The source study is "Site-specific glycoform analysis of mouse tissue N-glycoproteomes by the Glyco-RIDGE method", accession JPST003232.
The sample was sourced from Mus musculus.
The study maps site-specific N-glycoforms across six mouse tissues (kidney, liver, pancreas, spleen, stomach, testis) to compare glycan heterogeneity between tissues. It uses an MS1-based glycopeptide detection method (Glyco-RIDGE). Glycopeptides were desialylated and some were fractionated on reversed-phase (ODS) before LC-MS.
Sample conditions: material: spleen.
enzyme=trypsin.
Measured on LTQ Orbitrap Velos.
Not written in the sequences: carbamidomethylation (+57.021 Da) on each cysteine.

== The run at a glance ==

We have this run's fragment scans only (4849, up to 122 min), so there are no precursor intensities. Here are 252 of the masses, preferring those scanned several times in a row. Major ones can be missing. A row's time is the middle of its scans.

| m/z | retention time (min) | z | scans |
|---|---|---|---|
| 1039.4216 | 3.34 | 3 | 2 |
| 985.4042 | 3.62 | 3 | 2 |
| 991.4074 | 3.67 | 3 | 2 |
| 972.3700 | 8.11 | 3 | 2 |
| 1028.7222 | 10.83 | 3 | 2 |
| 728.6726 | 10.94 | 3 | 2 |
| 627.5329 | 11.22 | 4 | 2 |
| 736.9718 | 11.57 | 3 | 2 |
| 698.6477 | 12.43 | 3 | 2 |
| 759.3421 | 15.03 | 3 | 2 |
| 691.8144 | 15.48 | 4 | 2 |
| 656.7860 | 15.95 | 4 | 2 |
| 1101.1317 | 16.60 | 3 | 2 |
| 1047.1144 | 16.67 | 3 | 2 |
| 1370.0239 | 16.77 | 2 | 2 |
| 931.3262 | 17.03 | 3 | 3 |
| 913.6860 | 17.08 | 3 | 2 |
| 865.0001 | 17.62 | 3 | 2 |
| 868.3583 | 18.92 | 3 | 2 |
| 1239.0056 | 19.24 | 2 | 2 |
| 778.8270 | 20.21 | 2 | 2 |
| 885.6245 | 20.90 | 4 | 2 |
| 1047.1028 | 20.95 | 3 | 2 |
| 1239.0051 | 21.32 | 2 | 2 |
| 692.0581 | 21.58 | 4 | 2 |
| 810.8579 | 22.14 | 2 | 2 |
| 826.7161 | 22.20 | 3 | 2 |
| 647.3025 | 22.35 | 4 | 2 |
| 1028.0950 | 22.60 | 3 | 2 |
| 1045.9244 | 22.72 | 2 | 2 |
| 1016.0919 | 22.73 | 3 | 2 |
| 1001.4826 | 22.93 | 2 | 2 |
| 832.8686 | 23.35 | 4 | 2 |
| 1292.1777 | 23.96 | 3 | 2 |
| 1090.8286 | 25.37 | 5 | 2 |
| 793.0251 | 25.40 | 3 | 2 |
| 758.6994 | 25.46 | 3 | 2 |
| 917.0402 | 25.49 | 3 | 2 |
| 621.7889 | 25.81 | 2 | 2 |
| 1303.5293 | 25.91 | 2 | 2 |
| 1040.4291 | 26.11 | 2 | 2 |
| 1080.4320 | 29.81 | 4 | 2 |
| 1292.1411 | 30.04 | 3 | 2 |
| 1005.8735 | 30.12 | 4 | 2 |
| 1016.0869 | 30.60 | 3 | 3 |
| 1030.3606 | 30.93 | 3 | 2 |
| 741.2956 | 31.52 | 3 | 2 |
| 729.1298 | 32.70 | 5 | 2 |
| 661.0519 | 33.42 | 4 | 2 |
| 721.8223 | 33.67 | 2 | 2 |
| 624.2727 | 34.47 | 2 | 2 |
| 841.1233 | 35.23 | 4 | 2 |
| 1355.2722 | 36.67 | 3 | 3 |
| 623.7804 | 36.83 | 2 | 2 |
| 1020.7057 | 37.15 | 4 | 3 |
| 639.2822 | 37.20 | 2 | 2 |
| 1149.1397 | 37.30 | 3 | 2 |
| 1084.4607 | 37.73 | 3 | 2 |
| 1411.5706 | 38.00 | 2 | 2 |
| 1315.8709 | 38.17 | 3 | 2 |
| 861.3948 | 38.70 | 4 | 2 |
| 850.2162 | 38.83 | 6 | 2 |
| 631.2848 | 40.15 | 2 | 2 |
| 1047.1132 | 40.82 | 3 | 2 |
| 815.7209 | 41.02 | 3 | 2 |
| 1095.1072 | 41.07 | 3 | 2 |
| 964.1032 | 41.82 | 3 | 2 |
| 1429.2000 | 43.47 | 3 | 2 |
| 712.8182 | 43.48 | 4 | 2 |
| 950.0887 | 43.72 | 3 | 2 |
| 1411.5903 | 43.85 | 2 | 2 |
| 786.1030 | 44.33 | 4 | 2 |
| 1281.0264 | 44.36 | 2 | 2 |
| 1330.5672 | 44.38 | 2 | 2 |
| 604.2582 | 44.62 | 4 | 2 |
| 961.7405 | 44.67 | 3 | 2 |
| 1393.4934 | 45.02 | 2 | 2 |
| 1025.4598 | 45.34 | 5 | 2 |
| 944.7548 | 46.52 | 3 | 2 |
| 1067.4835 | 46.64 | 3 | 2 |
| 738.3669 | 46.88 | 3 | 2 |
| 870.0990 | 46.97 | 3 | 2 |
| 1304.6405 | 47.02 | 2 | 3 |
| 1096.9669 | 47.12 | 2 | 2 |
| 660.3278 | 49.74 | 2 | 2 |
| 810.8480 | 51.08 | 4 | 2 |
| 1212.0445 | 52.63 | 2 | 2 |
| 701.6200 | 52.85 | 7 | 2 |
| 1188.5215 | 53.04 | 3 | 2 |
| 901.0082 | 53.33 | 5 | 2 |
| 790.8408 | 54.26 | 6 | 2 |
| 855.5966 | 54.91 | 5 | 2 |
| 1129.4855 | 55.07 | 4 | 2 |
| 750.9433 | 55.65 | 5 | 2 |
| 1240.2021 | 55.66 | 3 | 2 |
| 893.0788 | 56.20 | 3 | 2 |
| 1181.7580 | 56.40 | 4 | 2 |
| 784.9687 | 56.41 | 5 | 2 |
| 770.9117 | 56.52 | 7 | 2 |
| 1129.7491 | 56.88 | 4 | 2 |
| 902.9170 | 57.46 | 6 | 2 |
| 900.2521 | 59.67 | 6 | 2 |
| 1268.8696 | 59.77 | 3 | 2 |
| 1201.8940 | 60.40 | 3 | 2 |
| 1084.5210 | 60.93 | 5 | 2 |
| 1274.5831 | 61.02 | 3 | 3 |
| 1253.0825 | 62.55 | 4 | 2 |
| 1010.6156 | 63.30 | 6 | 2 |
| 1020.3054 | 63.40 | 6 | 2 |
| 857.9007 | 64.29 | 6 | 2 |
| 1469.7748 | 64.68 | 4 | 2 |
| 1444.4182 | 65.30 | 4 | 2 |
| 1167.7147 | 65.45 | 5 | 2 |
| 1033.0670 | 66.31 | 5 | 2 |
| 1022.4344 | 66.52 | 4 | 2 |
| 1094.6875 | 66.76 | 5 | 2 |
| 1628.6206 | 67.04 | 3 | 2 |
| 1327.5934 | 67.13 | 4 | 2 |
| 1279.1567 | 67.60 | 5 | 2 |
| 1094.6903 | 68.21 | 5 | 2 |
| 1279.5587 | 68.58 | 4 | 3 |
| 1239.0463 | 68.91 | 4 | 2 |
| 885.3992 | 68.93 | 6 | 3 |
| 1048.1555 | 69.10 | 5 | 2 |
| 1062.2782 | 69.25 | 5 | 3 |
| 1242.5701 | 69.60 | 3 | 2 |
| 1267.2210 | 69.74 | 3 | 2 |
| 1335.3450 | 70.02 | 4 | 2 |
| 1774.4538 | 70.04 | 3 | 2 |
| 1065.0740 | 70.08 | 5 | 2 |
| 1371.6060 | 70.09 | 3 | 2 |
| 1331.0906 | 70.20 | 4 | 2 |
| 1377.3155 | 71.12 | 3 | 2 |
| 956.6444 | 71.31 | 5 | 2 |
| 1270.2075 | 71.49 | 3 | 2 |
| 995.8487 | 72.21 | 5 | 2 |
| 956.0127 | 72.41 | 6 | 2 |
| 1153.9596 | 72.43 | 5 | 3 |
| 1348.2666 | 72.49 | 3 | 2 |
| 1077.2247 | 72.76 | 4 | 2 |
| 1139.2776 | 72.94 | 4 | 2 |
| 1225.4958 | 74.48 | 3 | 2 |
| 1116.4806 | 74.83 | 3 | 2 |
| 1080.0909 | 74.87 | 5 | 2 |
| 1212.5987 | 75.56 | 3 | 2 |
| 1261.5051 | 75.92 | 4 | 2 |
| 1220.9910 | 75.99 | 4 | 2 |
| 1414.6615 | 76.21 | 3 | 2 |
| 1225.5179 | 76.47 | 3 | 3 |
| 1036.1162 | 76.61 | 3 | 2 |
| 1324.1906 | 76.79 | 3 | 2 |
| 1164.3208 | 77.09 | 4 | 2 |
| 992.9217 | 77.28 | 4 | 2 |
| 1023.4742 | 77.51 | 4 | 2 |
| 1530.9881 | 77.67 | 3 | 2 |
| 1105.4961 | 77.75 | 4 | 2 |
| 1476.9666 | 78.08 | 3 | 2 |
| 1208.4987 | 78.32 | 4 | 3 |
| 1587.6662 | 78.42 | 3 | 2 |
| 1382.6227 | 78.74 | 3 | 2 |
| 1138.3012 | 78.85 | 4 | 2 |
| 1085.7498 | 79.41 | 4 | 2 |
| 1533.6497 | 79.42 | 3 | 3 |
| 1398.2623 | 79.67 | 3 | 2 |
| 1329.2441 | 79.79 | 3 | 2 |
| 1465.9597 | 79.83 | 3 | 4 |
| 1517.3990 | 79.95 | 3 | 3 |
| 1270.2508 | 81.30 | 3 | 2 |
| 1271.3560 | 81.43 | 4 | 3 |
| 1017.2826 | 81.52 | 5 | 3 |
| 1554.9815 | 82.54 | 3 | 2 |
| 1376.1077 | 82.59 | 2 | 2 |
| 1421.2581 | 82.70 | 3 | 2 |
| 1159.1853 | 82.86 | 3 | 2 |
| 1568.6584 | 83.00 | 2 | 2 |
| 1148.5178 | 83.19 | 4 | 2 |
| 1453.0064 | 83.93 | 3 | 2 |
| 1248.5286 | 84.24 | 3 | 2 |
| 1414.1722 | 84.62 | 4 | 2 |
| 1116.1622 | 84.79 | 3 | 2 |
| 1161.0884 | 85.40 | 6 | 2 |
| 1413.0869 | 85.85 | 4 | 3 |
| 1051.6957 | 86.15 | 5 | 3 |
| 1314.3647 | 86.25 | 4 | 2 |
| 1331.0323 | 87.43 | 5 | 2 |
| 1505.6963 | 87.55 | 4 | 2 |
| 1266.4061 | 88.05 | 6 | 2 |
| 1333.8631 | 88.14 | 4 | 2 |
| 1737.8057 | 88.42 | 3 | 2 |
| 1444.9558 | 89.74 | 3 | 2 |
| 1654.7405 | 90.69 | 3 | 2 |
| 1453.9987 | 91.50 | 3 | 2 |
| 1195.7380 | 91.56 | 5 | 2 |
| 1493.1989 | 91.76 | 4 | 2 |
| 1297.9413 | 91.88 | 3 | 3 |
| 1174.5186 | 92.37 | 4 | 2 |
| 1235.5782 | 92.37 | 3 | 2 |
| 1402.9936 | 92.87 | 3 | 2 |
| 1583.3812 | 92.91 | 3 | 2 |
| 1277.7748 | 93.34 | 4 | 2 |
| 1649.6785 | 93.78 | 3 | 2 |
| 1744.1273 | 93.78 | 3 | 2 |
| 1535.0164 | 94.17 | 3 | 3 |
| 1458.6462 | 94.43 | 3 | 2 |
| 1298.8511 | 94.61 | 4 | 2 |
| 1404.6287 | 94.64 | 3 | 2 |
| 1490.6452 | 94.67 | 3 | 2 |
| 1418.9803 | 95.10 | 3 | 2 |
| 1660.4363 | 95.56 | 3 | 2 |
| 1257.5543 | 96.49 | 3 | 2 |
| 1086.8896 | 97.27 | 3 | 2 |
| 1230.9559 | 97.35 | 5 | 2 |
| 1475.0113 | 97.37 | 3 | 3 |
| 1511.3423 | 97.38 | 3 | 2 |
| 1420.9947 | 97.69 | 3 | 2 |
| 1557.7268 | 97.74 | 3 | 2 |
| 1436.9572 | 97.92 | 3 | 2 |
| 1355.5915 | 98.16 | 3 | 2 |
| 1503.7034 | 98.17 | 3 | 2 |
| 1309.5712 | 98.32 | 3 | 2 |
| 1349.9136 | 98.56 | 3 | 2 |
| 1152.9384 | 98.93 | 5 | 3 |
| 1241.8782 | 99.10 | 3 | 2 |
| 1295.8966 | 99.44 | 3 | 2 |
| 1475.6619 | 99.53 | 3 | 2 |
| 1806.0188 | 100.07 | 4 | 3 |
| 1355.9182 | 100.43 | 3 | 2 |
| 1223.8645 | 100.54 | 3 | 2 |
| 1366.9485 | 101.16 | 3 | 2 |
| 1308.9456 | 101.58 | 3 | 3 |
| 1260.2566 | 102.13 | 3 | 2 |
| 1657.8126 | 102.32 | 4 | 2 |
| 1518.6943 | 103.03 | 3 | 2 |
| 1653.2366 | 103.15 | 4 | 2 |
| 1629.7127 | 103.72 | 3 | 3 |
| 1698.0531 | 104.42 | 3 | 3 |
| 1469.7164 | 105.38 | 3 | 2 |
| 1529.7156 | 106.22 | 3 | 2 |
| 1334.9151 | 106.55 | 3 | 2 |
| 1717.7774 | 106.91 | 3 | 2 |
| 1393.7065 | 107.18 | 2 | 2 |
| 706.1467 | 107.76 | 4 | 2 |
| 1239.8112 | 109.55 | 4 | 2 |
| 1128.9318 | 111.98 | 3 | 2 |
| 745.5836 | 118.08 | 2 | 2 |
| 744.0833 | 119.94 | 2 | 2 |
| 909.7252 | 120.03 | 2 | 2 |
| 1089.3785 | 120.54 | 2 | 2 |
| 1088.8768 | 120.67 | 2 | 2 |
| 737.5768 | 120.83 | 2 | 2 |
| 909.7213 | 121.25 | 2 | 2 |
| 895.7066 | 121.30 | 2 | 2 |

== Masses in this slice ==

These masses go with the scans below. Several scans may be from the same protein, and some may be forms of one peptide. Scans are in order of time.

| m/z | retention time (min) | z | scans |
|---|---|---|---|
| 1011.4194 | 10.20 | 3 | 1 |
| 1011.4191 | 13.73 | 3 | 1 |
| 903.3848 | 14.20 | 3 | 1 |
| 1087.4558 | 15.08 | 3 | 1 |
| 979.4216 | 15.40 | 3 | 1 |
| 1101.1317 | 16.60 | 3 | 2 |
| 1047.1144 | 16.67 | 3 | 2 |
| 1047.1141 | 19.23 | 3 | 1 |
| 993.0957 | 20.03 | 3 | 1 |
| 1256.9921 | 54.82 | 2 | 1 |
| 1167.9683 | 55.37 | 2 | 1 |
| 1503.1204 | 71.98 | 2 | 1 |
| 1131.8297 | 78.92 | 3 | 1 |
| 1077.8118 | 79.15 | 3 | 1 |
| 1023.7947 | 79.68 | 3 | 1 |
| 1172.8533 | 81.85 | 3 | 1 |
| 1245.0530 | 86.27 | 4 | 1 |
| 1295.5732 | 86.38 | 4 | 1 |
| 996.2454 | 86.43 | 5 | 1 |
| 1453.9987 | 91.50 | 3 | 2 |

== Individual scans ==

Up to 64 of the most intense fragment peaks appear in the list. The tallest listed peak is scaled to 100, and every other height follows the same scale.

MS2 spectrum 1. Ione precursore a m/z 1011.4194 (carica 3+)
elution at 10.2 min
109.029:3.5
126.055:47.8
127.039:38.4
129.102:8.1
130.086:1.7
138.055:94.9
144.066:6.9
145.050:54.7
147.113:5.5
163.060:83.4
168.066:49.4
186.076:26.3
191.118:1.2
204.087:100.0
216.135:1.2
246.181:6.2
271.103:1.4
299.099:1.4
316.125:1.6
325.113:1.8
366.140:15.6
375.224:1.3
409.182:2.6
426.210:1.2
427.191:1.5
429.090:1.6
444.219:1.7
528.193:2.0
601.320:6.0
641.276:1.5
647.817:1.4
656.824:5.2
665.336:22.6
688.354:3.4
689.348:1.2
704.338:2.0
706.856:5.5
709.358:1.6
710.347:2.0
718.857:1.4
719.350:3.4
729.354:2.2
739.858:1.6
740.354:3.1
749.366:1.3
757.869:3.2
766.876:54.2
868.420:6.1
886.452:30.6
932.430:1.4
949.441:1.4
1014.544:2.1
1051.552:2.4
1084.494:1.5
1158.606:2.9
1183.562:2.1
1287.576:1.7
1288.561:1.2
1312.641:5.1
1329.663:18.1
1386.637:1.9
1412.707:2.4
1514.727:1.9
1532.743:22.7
Assigned peaks: HexNAc oxonium (204.087); HexNAc fragment oxonium (138.055); Y1^2+ (766.876); HexNAc-2H2O oxonium (168.066); y8 (886.452); HexNAc-H2O oxonium (186.076); Y1 (1532.743); Y0^2+ (665.336); Y0 (1329.663); HexHexNAc oxonium (366.140); y1-H2O (129.102); HexNAc fragment oxonium (144.066); y2 (246.181); Y2^2+ (868.420); y5 (601.320); y1 (147.113); y6 (688.354); y11 (1158.606); b8 (729.354); b12 (1183.562); y9 (1014.544); Hex2HexNAc oxonium (528.193); y1-NH3 (130.086); b5 (444.219); b4 (316.125); b5-NH3 (427.191); b11 (1084.494); internal PTSPEE (641.276); Y3^2+ (949.441); b4-NH3 (299.099); y3 (375.224); b5-H2O (426.210); internal SK (216.135)
Top candidate: GN(+1702.58)GSKPTSPEEVK
ID confidence: 0.90
Protein: Collagen alpha-1(XIV) chain (Col14a1, Q80X19)

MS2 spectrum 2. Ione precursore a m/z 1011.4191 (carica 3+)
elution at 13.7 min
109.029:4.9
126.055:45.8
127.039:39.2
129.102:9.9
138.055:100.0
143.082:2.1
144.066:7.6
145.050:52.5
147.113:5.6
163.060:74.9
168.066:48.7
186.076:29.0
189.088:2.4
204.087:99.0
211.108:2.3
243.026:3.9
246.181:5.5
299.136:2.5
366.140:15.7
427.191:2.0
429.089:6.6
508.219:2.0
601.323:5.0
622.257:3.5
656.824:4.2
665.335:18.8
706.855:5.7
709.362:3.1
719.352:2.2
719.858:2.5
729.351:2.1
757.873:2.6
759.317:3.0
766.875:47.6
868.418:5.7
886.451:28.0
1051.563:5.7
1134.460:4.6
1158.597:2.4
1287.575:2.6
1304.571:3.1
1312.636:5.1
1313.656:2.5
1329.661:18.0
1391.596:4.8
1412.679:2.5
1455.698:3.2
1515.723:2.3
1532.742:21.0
Assigned peaks: HexNAc fragment oxonium (138.055); HexNAc oxonium (204.087); HexNAc-2H2O oxonium (168.066); Y1^2+ (766.875); HexNAc-H2O oxonium (186.076); y8 (886.451); Y1 (1532.742); Y0^2+ (665.335); Y0 (1329.661); HexHexNAc oxonium (366.140); y1-H2O (129.102); HexNAc fragment oxonium (144.066); Y2^2+ (868.418); y1 (147.113); y2 (246.181); y5 (601.323); internal TS (189.088); y11 (1158.597); b8 (729.351); b5-NH3 (427.191)
Top candidate: GN(+1702.58)GSKPTSPEEVK
ID confidence: 0.90
Protein: Collagen alpha-1(XIV) chain (Col14a1, Q80X19)

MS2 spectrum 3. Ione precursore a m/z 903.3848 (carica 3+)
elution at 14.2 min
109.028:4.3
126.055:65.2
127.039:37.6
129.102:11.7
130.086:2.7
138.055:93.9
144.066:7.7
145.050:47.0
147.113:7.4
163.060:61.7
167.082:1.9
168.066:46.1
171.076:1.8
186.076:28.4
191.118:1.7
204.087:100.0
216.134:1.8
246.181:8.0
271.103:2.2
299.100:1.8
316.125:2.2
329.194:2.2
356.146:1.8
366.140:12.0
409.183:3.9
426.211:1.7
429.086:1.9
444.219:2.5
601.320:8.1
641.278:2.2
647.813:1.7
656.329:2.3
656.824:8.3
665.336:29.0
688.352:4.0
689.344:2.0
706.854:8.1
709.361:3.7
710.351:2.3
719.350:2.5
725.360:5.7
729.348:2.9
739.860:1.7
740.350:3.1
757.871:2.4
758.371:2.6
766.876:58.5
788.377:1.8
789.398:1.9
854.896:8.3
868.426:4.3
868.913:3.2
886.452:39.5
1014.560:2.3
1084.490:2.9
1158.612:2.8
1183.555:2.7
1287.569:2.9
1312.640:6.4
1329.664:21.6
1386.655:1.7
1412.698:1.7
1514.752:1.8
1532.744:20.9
Assigned peaks: HexNAc oxonium (204.087); HexNAc fragment oxonium (138.055); Y1^2+ (766.876); HexNAc-2H2O oxonium (168.066); y8 (886.452); Y0^2+ (665.336); HexNAc-H2O oxonium (186.076); Y0 (1329.664); Y1 (1532.744); HexHexNAc oxonium (366.140); y1-H2O (129.102); y5 (601.320); y2 (246.181); HexNAc fragment oxonium (144.066); y1 (147.113); y6 (688.352); b11 (1084.490); b8 (729.348); y11 (1158.612); y1-NH3 (130.086); b12 (1183.555); b5 (444.219); b4 (316.125); internal PTSPEE (641.278); y7 (789.398); internal PEE (356.146); b4-NH3 (299.100); internal SK (216.134); b5-H2O (426.211)
Top candidate: GN(+1378.48)GSKPTSPEEVK
ID confidence: 0.90
Protein: Collagen alpha-1(XIV) chain (Col14a1, Q80X19)

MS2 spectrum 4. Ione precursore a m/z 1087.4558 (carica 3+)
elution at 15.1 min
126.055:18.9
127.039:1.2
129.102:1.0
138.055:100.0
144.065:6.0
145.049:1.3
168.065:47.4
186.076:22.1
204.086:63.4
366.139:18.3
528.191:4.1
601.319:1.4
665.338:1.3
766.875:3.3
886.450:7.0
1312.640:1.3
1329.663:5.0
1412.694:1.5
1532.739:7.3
Assigned peaks: no assignments
Top candidate: none found

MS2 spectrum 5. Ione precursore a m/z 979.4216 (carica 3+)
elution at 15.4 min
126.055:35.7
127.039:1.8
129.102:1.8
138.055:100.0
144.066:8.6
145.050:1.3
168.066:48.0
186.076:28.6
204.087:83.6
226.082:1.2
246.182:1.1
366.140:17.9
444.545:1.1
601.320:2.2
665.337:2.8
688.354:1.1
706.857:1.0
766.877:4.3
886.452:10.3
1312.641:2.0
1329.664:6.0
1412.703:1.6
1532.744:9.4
Assigned peaks: HexNAc fragment oxonium (138.055); HexNAc oxonium (204.087); HexNAc-2H2O oxonium (168.066); HexNAc-H2O oxonium (186.076); HexHexNAc oxonium (366.140); y8 (886.452); Y1 (1532.744); HexNAc fragment oxonium (144.066); Y0 (1329.664); Y1^2+ (766.877); Y0^2+ (665.337); y5 (601.320); y1-H2O (129.102); y2 (246.182); y6 (688.354)
Top candidate: GNGSKPTSPEEVK, glycosylated (about 1607 Da of glycan, composition uncertain)
ID confidence: 0.90
Protein: Collagen alpha-1(XIV) chain (Col14a1, Q80X19)

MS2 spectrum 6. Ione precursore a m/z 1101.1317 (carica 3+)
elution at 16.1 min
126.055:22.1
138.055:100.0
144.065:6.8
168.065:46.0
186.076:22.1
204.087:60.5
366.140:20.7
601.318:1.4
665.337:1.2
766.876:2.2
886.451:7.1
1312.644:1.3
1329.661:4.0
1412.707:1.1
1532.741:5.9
Assigned peaks: no assignments
Top candidate: no peptide assigned

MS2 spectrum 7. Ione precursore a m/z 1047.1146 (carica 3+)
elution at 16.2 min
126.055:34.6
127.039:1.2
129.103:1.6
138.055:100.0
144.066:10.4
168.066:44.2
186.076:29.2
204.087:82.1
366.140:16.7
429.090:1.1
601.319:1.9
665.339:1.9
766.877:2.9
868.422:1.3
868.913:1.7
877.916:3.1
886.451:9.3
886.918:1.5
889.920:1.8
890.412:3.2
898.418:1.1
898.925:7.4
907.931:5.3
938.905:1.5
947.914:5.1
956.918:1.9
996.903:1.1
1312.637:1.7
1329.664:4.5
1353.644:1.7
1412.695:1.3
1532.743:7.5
Assigned peaks: no assignments
Top candidate: not identified

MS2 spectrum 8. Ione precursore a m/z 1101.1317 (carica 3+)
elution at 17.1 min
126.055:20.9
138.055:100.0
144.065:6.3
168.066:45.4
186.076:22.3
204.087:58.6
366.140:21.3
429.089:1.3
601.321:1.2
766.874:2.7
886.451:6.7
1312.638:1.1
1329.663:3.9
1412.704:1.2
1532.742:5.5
Assigned peaks: no assignments
Top candidate: not identified

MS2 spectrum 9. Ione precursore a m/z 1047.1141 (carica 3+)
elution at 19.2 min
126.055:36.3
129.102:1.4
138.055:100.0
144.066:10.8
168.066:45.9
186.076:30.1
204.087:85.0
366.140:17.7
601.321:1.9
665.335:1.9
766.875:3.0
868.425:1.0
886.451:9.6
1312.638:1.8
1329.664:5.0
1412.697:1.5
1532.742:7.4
Assigned peaks: no assignments
Top candidate: none found

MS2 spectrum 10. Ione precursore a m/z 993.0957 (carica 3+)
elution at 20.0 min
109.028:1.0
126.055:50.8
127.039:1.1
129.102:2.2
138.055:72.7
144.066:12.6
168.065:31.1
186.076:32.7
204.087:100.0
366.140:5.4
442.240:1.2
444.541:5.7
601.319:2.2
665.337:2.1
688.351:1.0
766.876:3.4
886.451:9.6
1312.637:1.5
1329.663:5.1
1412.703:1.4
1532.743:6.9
Assigned peaks: HexNAc oxonium (204.087); HexNAc fragment oxonium (138.055); HexNAc-H2O oxonium (186.076); HexNAc-2H2O oxonium (168.065); HexNAc fragment oxonium (144.066); y8 (886.451); Y1 (1532.743); HexHexNAc oxonium (366.140); Y0 (1329.663); Y1^2+ (766.876); y1-H2O (129.102); y5 (601.319); Y0^2+ (665.337); y6 (688.351)
Top candidate: GNGSKPTSPEEVK, glycosylated (about 1648 Da of glycan, composition uncertain)
ID confidence: 0.90
Protein: Collagen alpha-1(XIV) chain (Col14a1, Q80X19)

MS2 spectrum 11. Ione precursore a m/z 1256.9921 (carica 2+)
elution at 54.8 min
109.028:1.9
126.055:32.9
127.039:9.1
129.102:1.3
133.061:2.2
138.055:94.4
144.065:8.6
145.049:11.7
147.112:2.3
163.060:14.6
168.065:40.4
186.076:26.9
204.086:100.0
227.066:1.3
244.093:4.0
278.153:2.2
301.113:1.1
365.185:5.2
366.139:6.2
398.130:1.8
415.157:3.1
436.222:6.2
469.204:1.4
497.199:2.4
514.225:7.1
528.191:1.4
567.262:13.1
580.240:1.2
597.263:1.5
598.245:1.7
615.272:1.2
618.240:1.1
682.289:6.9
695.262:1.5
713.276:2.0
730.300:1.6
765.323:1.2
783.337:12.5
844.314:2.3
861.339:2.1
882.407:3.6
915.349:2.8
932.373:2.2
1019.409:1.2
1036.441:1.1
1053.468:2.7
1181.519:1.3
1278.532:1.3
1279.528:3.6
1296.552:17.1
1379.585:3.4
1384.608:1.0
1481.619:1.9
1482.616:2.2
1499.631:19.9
Assigned peaks: HexNAc oxonium (204.086); HexNAc fragment oxonium (138.055); HexNAc-2H2O oxonium (168.065); HexNAc-H2O oxonium (186.076); Y1 (1499.631); Y0 (1296.552); y5 (567.262); y7 (783.337); HexNAc fragment oxonium (144.065); b5 (514.225); y6 (682.289); HexHexNAc oxonium (366.139); y4 (436.222); y3 (365.185); b2 (244.093); y8 (882.407); b4 (415.157); b9-NH3 (915.349); y10 (1053.468); b5-NH3 (497.199); b8-NH3 (844.314); y1 (147.112); y2 (278.153); b9 (932.373); b8 (861.339); b7-NH3 (713.276); b4-NH3 (398.130); b6-NH3 (598.245); b7 (730.300); b6-H2O (597.263); Hex2HexNAc oxonium (528.191); y1-H2O (129.102); y11 (1181.519); b2-NH3 (227.066); y7-H2O (765.323); b10 (1019.409); b6 (615.272); y10-NH3 (1036.441); b3 (301.113)
Top candidate: DQGN(+1216.42)VTDMASMK
ID confidence: 0.90
Protein: Phospholipase B-like 1 (Plbd1, Q8VCI0)

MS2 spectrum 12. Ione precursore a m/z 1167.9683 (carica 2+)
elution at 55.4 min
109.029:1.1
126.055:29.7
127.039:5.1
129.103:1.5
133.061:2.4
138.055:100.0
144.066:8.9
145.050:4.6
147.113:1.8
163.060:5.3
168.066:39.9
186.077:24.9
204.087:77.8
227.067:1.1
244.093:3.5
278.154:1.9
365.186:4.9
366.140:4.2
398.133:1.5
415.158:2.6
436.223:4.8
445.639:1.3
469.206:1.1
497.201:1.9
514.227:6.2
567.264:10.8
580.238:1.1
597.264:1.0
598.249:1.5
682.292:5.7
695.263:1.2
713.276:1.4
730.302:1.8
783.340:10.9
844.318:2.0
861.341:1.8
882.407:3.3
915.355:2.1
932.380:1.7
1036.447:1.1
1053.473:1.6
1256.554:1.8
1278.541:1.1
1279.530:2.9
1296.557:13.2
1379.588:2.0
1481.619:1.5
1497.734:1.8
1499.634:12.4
Assigned peaks: HexNAc fragment oxonium (138.055); HexNAc oxonium (204.087); HexNAc-2H2O oxonium (168.066); HexNAc-H2O oxonium (186.077); Y0 (1296.557); Y1 (1499.634); y7 (783.340); y5 (567.264); HexNAc fragment oxonium (144.066); b5 (514.227); y6 (682.292); y3 (365.186); y4 (436.223); HexHexNAc oxonium (366.140); b2 (244.093); y8 (882.407); b4 (415.158); b9-NH3 (915.355); b8-NH3 (844.318); b5-NH3 (497.201); y2 (278.154); y1 (147.113); b7 (730.302); b8 (861.341); b9 (932.380); y10 (1053.473); b6-NH3 (598.249); y1-H2O (129.103); b4-NH3 (398.133); b7-NH3 (713.276); b2-NH3 (227.067); y10-NH3 (1036.447); b6-H2O (597.264)
Top candidate: DQGNVTDMASMK with an N-glycan of about 1038 Da, composition not settled
ID confidence: 0.90
Protein: Phospholipase B-like 1 (Plbd1, Q8VCI0)

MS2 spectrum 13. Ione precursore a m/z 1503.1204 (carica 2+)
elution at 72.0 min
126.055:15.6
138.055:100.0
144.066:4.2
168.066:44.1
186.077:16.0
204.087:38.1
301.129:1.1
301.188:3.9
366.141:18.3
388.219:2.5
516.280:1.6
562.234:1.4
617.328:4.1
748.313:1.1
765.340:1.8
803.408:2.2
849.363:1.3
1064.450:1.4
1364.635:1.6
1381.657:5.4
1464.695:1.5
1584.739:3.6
Assigned peaks: HexNAc fragment oxonium (138.055); HexNAc-2H2O oxonium (168.066); HexNAc oxonium (204.087); HexHexNAc oxonium (366.141); HexNAc-H2O oxonium (186.077); Y0 (1381.657); HexNAc fragment oxonium (144.066); y6 (617.328); y3 (301.188); Y1 (1584.739); y4 (388.219); y7 (803.408); b6 (765.340); y5 (516.280); b9-NH3 (1064.450); b5-NH3 (562.234); b7-NH3 (849.363); b6-NH3 (748.313); internal NW (301.129)
Top candidate: SFMVN(+1622.58)WTQSPGK selected as M+1
ID confidence: 0.90
Protein: Collagen alpha-1(XIV) chain (Col14a1, Q80X19)

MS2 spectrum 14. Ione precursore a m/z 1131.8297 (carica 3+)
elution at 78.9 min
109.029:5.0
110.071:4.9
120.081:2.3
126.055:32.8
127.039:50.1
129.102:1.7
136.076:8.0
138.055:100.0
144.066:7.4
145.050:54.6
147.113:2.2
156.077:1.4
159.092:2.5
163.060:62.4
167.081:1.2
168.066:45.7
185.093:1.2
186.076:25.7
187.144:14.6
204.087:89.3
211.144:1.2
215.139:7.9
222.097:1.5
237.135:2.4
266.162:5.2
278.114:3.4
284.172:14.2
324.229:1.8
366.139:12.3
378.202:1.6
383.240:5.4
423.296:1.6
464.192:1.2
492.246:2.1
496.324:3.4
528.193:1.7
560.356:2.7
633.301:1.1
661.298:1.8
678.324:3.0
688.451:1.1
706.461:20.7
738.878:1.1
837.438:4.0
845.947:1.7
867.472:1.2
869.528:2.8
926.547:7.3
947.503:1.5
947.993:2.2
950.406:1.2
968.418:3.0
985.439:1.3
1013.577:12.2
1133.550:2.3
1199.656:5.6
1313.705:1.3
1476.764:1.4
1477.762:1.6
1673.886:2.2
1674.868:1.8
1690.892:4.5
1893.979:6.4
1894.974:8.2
Assigned peaks: HexNAc fragment oxonium (138.055); HexNAc oxonium (204.087); HexNAc-2H2O oxonium (168.066); HexNAc-H2O oxonium (186.076); y6 (706.461); a2 (187.144); y2 (284.172); HexHexNAc oxonium (366.139); y9 (1013.577); Y1 M+1 (1894.974); imm(Y) (136.076); b2 (215.139); HexNAc fragment oxonium (144.066); y8 (926.547); Y1 (1893.979); y10 (1199.656); y3 (383.240); y2-H2O (266.162); imm(H) (110.071); Y0 (1690.892); internal YN (278.114); y4 (496.324); b8-NH3 (968.418); b5 (678.324); y7 (869.528); internal PLLVH (560.356); imm(W) (159.092); internal VH (237.135); y1 (147.113); b4 (492.246); internal PLL (324.229); b5-NH3 (661.298); Y0^2+ (845.947); Hex2HexNAc oxonium (528.193); y1-H2O (129.102); b3 (378.202); internal PLLV (423.296); y12 M+1 (1477.762); y12 (1476.764); b8 (985.439); y11 (1313.705); internal PL (211.144); internal YNW (464.192); y12^2+ (738.878)
Top candidate: TIYN(+1702.58)WSGYPLLVHK
ID confidence: 0.90
Protein: Phospholipase B-like 1 (Plbd1, Q8VCI0)

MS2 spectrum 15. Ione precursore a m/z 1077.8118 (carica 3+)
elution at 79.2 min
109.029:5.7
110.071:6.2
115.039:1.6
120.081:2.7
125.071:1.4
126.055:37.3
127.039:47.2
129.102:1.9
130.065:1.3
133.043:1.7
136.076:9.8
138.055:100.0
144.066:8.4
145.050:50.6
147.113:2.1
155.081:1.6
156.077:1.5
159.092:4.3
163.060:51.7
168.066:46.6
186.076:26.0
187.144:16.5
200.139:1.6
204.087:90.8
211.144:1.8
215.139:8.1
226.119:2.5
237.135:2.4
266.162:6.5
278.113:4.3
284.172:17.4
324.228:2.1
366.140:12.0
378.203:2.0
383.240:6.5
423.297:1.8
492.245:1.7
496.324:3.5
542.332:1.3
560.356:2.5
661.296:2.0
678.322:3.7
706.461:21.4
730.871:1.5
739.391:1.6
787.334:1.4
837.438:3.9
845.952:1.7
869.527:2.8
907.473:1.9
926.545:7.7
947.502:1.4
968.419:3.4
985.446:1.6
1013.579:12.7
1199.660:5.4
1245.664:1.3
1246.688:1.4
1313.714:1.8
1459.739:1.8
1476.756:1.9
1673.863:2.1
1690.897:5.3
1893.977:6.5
Assigned peaks: HexNAc fragment oxonium (138.055); HexNAc oxonium (204.087); HexNAc-2H2O oxonium (168.066); HexNAc-H2O oxonium (186.076); y6 (706.461); y2 (284.172); a2 (187.144); y9 (1013.579); HexHexNAc oxonium (366.140); imm(Y) (136.076); HexNAc fragment oxonium (144.066); b2 (215.139); y8 (926.545); Y1 (1893.977); y2-H2O (266.162); y3 (383.240); imm(H) (110.071); y10 (1199.660); Y0 (1690.897); internal YN (278.113); imm(W) (159.092); b5 (678.322); y4 (496.324); b8-NH3 (968.419); y7 (869.527); internal PLLVH (560.356); internal VH (237.135); y1 (147.113); internal PLL (324.228); b5-NH3 (661.296); b3 (378.203); y12 (1476.756); y1-H2O (129.102); internal PL (211.144); internal PLLV (423.297); y12-NH3 (1459.739); b4 (492.245); Y0^2+ (845.952); b8 (985.446)
Top candidate: TIYN(+1540.53)WSGYPLLVHK
ID confidence: 0.90
Protein: Phospholipase B-like 1 (Plbd1, Q8VCI0)

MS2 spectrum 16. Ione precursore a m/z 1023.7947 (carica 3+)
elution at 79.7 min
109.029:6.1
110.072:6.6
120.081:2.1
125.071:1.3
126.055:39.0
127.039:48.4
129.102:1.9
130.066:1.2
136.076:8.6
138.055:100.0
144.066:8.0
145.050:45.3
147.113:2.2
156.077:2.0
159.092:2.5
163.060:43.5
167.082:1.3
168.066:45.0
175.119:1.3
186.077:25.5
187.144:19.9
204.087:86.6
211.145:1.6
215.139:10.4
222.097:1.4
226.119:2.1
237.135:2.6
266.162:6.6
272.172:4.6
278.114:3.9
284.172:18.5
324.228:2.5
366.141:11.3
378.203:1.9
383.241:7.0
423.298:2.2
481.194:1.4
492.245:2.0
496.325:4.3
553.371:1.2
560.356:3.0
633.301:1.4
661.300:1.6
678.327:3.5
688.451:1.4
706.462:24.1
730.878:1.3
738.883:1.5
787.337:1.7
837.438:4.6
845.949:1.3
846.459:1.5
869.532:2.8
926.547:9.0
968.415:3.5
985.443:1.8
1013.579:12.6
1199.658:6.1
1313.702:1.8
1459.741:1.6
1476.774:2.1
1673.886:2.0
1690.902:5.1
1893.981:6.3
Assigned peaks: HexNAc fragment oxonium (138.055); HexNAc oxonium (204.087); HexNAc-2H2O oxonium (168.066); HexNAc-H2O oxonium (186.077); y6 (706.462); a2 (187.144); y2 (284.172); y9 (1013.579); HexHexNAc oxonium (366.141); b2 (215.139); y8 (926.547); imm(Y) (136.076); HexNAc fragment oxonium (144.066); y3 (383.241); imm(H) (110.072); y2-H2O (266.162); Y1 (1893.981); y10 (1199.658); Y0 (1690.902); y4 (496.325); internal YN (278.114); b5 (678.327); b8-NH3 (968.415); internal PLLVH (560.356); y7 (869.532); internal VH (237.135); internal PLL (324.228); imm(W) (159.092); y1 (147.113); internal PLLV (423.298); y12 (1476.774); b4 (492.245); b3 (378.203); y1-H2O (129.102); b8 (985.443); y11 (1313.702); y12-NH3 (1459.741); b5-NH3 (661.300); internal PL (211.145); y12^2+ (738.883); Y0^2+ (845.949)
Top candidate: TIYN(+1378.48)WSGYPLLVHK
ID confidence: 0.90
Protein: Phospholipase B-like 1 (Plbd1, Q8VCI0)

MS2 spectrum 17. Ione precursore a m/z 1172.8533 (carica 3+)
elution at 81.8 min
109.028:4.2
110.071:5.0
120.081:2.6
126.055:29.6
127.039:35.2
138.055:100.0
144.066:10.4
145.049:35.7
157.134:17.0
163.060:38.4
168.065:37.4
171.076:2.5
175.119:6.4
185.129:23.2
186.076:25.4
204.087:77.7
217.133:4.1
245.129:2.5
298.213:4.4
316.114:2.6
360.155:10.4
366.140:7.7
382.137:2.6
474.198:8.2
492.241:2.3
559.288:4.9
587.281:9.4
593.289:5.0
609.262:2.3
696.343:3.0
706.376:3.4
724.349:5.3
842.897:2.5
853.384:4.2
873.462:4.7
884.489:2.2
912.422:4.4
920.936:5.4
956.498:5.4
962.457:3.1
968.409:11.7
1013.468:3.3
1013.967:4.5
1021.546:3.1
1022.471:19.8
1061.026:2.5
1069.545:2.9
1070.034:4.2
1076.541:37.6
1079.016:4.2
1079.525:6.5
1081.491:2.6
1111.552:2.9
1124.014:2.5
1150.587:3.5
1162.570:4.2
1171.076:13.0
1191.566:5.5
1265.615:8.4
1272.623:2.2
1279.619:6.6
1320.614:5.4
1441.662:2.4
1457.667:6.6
Assigned peaks: HexNAc fragment oxonium (138.055); HexNAc oxonium (204.087); HexNAc-2H2O oxonium (168.065); HexNAc-H2O oxonium (186.076); b2 (185.129); a2 (157.134); Y1^2+ (1171.076); HexNAc fragment oxonium (144.066); internal PFD (360.155); internal PFDNL (587.281); b11 (1265.615); internal PFDN (474.198); HexHexNAc oxonium (366.140); y1 (175.119); y15^2+ (920.936); imm(H) (110.071); y7 (873.462); b3 (298.213); y15-NH3^2+ (912.422); internal PF-CO (217.133); b10 (1150.587); b9 (1021.546); Y0^2+ (1069.545); imm(F) (120.081); internal HED (382.137); internal PF (245.129); Y2^2+ (1272.623); b8 (884.489)
Top candidate: ALLPFDNLHEDPCLLTN(+1378.48)R
ID confidence: 0.90
Protein: Eosinophil peroxidase (Epx, P49290)

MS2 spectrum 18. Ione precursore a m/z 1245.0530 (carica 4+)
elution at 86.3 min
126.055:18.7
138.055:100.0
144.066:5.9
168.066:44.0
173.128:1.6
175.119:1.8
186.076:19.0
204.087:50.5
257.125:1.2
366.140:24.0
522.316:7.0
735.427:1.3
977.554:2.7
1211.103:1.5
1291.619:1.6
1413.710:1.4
Assigned peaks: no assignments
Top candidate: unassigned

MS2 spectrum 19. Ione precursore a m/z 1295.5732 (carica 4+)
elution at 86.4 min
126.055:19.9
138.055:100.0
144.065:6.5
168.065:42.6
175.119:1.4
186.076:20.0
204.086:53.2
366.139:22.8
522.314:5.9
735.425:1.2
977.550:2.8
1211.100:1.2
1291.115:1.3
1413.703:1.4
Assigned peaks: no assignments
Top candidate: unassigned

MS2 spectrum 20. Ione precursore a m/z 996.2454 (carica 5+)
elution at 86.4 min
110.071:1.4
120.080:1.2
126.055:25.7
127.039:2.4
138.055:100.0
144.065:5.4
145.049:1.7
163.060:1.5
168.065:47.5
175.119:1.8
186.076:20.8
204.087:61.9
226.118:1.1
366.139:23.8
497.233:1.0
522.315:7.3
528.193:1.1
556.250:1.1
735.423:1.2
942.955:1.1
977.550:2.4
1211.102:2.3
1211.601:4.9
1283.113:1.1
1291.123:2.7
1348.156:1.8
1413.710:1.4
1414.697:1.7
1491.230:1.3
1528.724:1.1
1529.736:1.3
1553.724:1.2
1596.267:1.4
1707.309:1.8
Assigned peaks: no assignments
Top candidate: unassigned

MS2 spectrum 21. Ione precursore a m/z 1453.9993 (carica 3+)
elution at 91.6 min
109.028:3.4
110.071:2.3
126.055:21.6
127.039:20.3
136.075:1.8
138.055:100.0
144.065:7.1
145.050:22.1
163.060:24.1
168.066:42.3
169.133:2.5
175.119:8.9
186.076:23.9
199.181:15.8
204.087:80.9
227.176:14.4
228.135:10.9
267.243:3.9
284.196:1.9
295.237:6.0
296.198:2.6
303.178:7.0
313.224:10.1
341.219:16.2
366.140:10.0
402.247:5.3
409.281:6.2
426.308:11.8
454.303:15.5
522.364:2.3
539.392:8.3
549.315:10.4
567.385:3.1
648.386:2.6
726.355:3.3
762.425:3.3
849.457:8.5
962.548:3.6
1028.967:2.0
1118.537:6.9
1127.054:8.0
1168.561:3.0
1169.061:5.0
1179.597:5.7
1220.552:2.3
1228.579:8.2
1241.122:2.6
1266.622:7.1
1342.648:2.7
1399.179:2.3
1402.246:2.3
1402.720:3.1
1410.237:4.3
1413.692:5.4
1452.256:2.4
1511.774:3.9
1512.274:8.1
Assigned peaks: HexNAc fragment oxonium (138.055); HexNAc oxonium (204.087); HexNAc-2H2O oxonium (168.066); HexNAc-H2O oxonium (186.076); internal LLGG (341.219); a2 (199.181); b5 (454.303); b2 (227.176); a5 (426.308); internal VQ (228.135); y4 (549.315); HexHexNAc oxonium (366.140); y1 (175.119); y7 (849.457); a6 (539.392); Y1^2+ M+1 (1512.274); y20^2+ (1127.054); HexNAc fragment oxonium (144.065); y11 (1266.622); y2 (303.178); y20-NH3^2+ (1118.537); y10 (1179.597); y12 (1413.692); y3 (402.247); Y0^2+ (1410.237); Y1^2+ (1511.774); y8 (962.548); y6 (762.425); b6 (567.385); y5 (648.386); imm(H) (110.071); internal LLG (284.196)
Top candidate: LLLGGLPVSGTFHN(+1540.53)FSGCISNVFVQR
ID confidence: 0.90
Protein: Laminin subunit alpha-5 (Lama5, Q61001)

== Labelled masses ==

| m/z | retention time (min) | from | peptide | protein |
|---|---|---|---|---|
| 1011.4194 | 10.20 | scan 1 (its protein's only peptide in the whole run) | GN(+1702.58)GSKPTSPEEVK | Col14a1 (rests on one peptide) |
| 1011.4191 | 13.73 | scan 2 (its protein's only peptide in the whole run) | GN(+1702.58)GSKPTSPEEVK | Col14a1 (rests on one peptide) |
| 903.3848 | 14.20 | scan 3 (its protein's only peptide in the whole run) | GN(+1378.48)GSKPTSPEEVK | Col14a1 (rests on one peptide) |
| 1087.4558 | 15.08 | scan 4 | not assigned | - |
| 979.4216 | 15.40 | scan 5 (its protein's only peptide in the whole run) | GNGSKPTSPEEVK, glycosylated (about 1607 Da of glycan, composition uncertain) | Col14a1 (rests on one peptide) |
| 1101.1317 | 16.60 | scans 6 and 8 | not assigned | - |
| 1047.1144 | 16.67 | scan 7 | not assigned | - |
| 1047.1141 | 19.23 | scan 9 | not assigned | - |
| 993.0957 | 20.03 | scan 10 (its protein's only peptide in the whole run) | GNGSKPTSPEEVK carrying about 1648 Da of N-glycan of unsettled composition | Col14a1 (rests on one peptide) |
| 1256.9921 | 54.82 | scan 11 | DQGN(+1216.42)VTDMASMK | Plbd1 |
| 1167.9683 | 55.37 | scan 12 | DQGNVTDMASMK plus an N-glycan near 1038 Da; its composition is open | Plbd1 |
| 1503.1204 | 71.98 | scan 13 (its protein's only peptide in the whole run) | SFMVN(+1622.58)WTQSPGK selected as M+1 | Col14a1 (rests on one peptide) |
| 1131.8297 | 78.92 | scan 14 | TIYN(+1702.58)WSGYPLLVHK | Plbd1 |
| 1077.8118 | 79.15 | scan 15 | TIYN(+1540.53)WSGYPLLVHK | Plbd1 |
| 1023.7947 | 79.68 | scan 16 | TIYN(+1378.48)WSGYPLLVHK | Plbd1 |
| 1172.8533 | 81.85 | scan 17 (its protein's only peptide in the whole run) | ALLPFDNLHEDPCLLTN(+1378.48)R | Epx (rests on one peptide) |
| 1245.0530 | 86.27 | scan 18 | not assigned | - |
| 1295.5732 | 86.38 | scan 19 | not assigned | - |
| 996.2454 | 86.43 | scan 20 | not assigned | - |
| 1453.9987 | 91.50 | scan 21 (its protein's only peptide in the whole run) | LLLGGLPVSGTFHN(+1540.53)FSGCISNVFVQR | Lama5 (rests on one peptide) |

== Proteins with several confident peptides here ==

- Scans 1, 2, 3, 5, 10 and 13: 2 peptides of Collagen alpha-1(XIV) chain (Col14a1, Q80X19). These scans cover residues 137-149 and 369-380 of its 1797 residues.
- Scans 11, 12, 14, 15 and 16: 2 peptides of Phospholipase B-like 1 (Plbd1, Q8VCI0). These scans cover residues 409-422 and 441-452 of its 550 residues.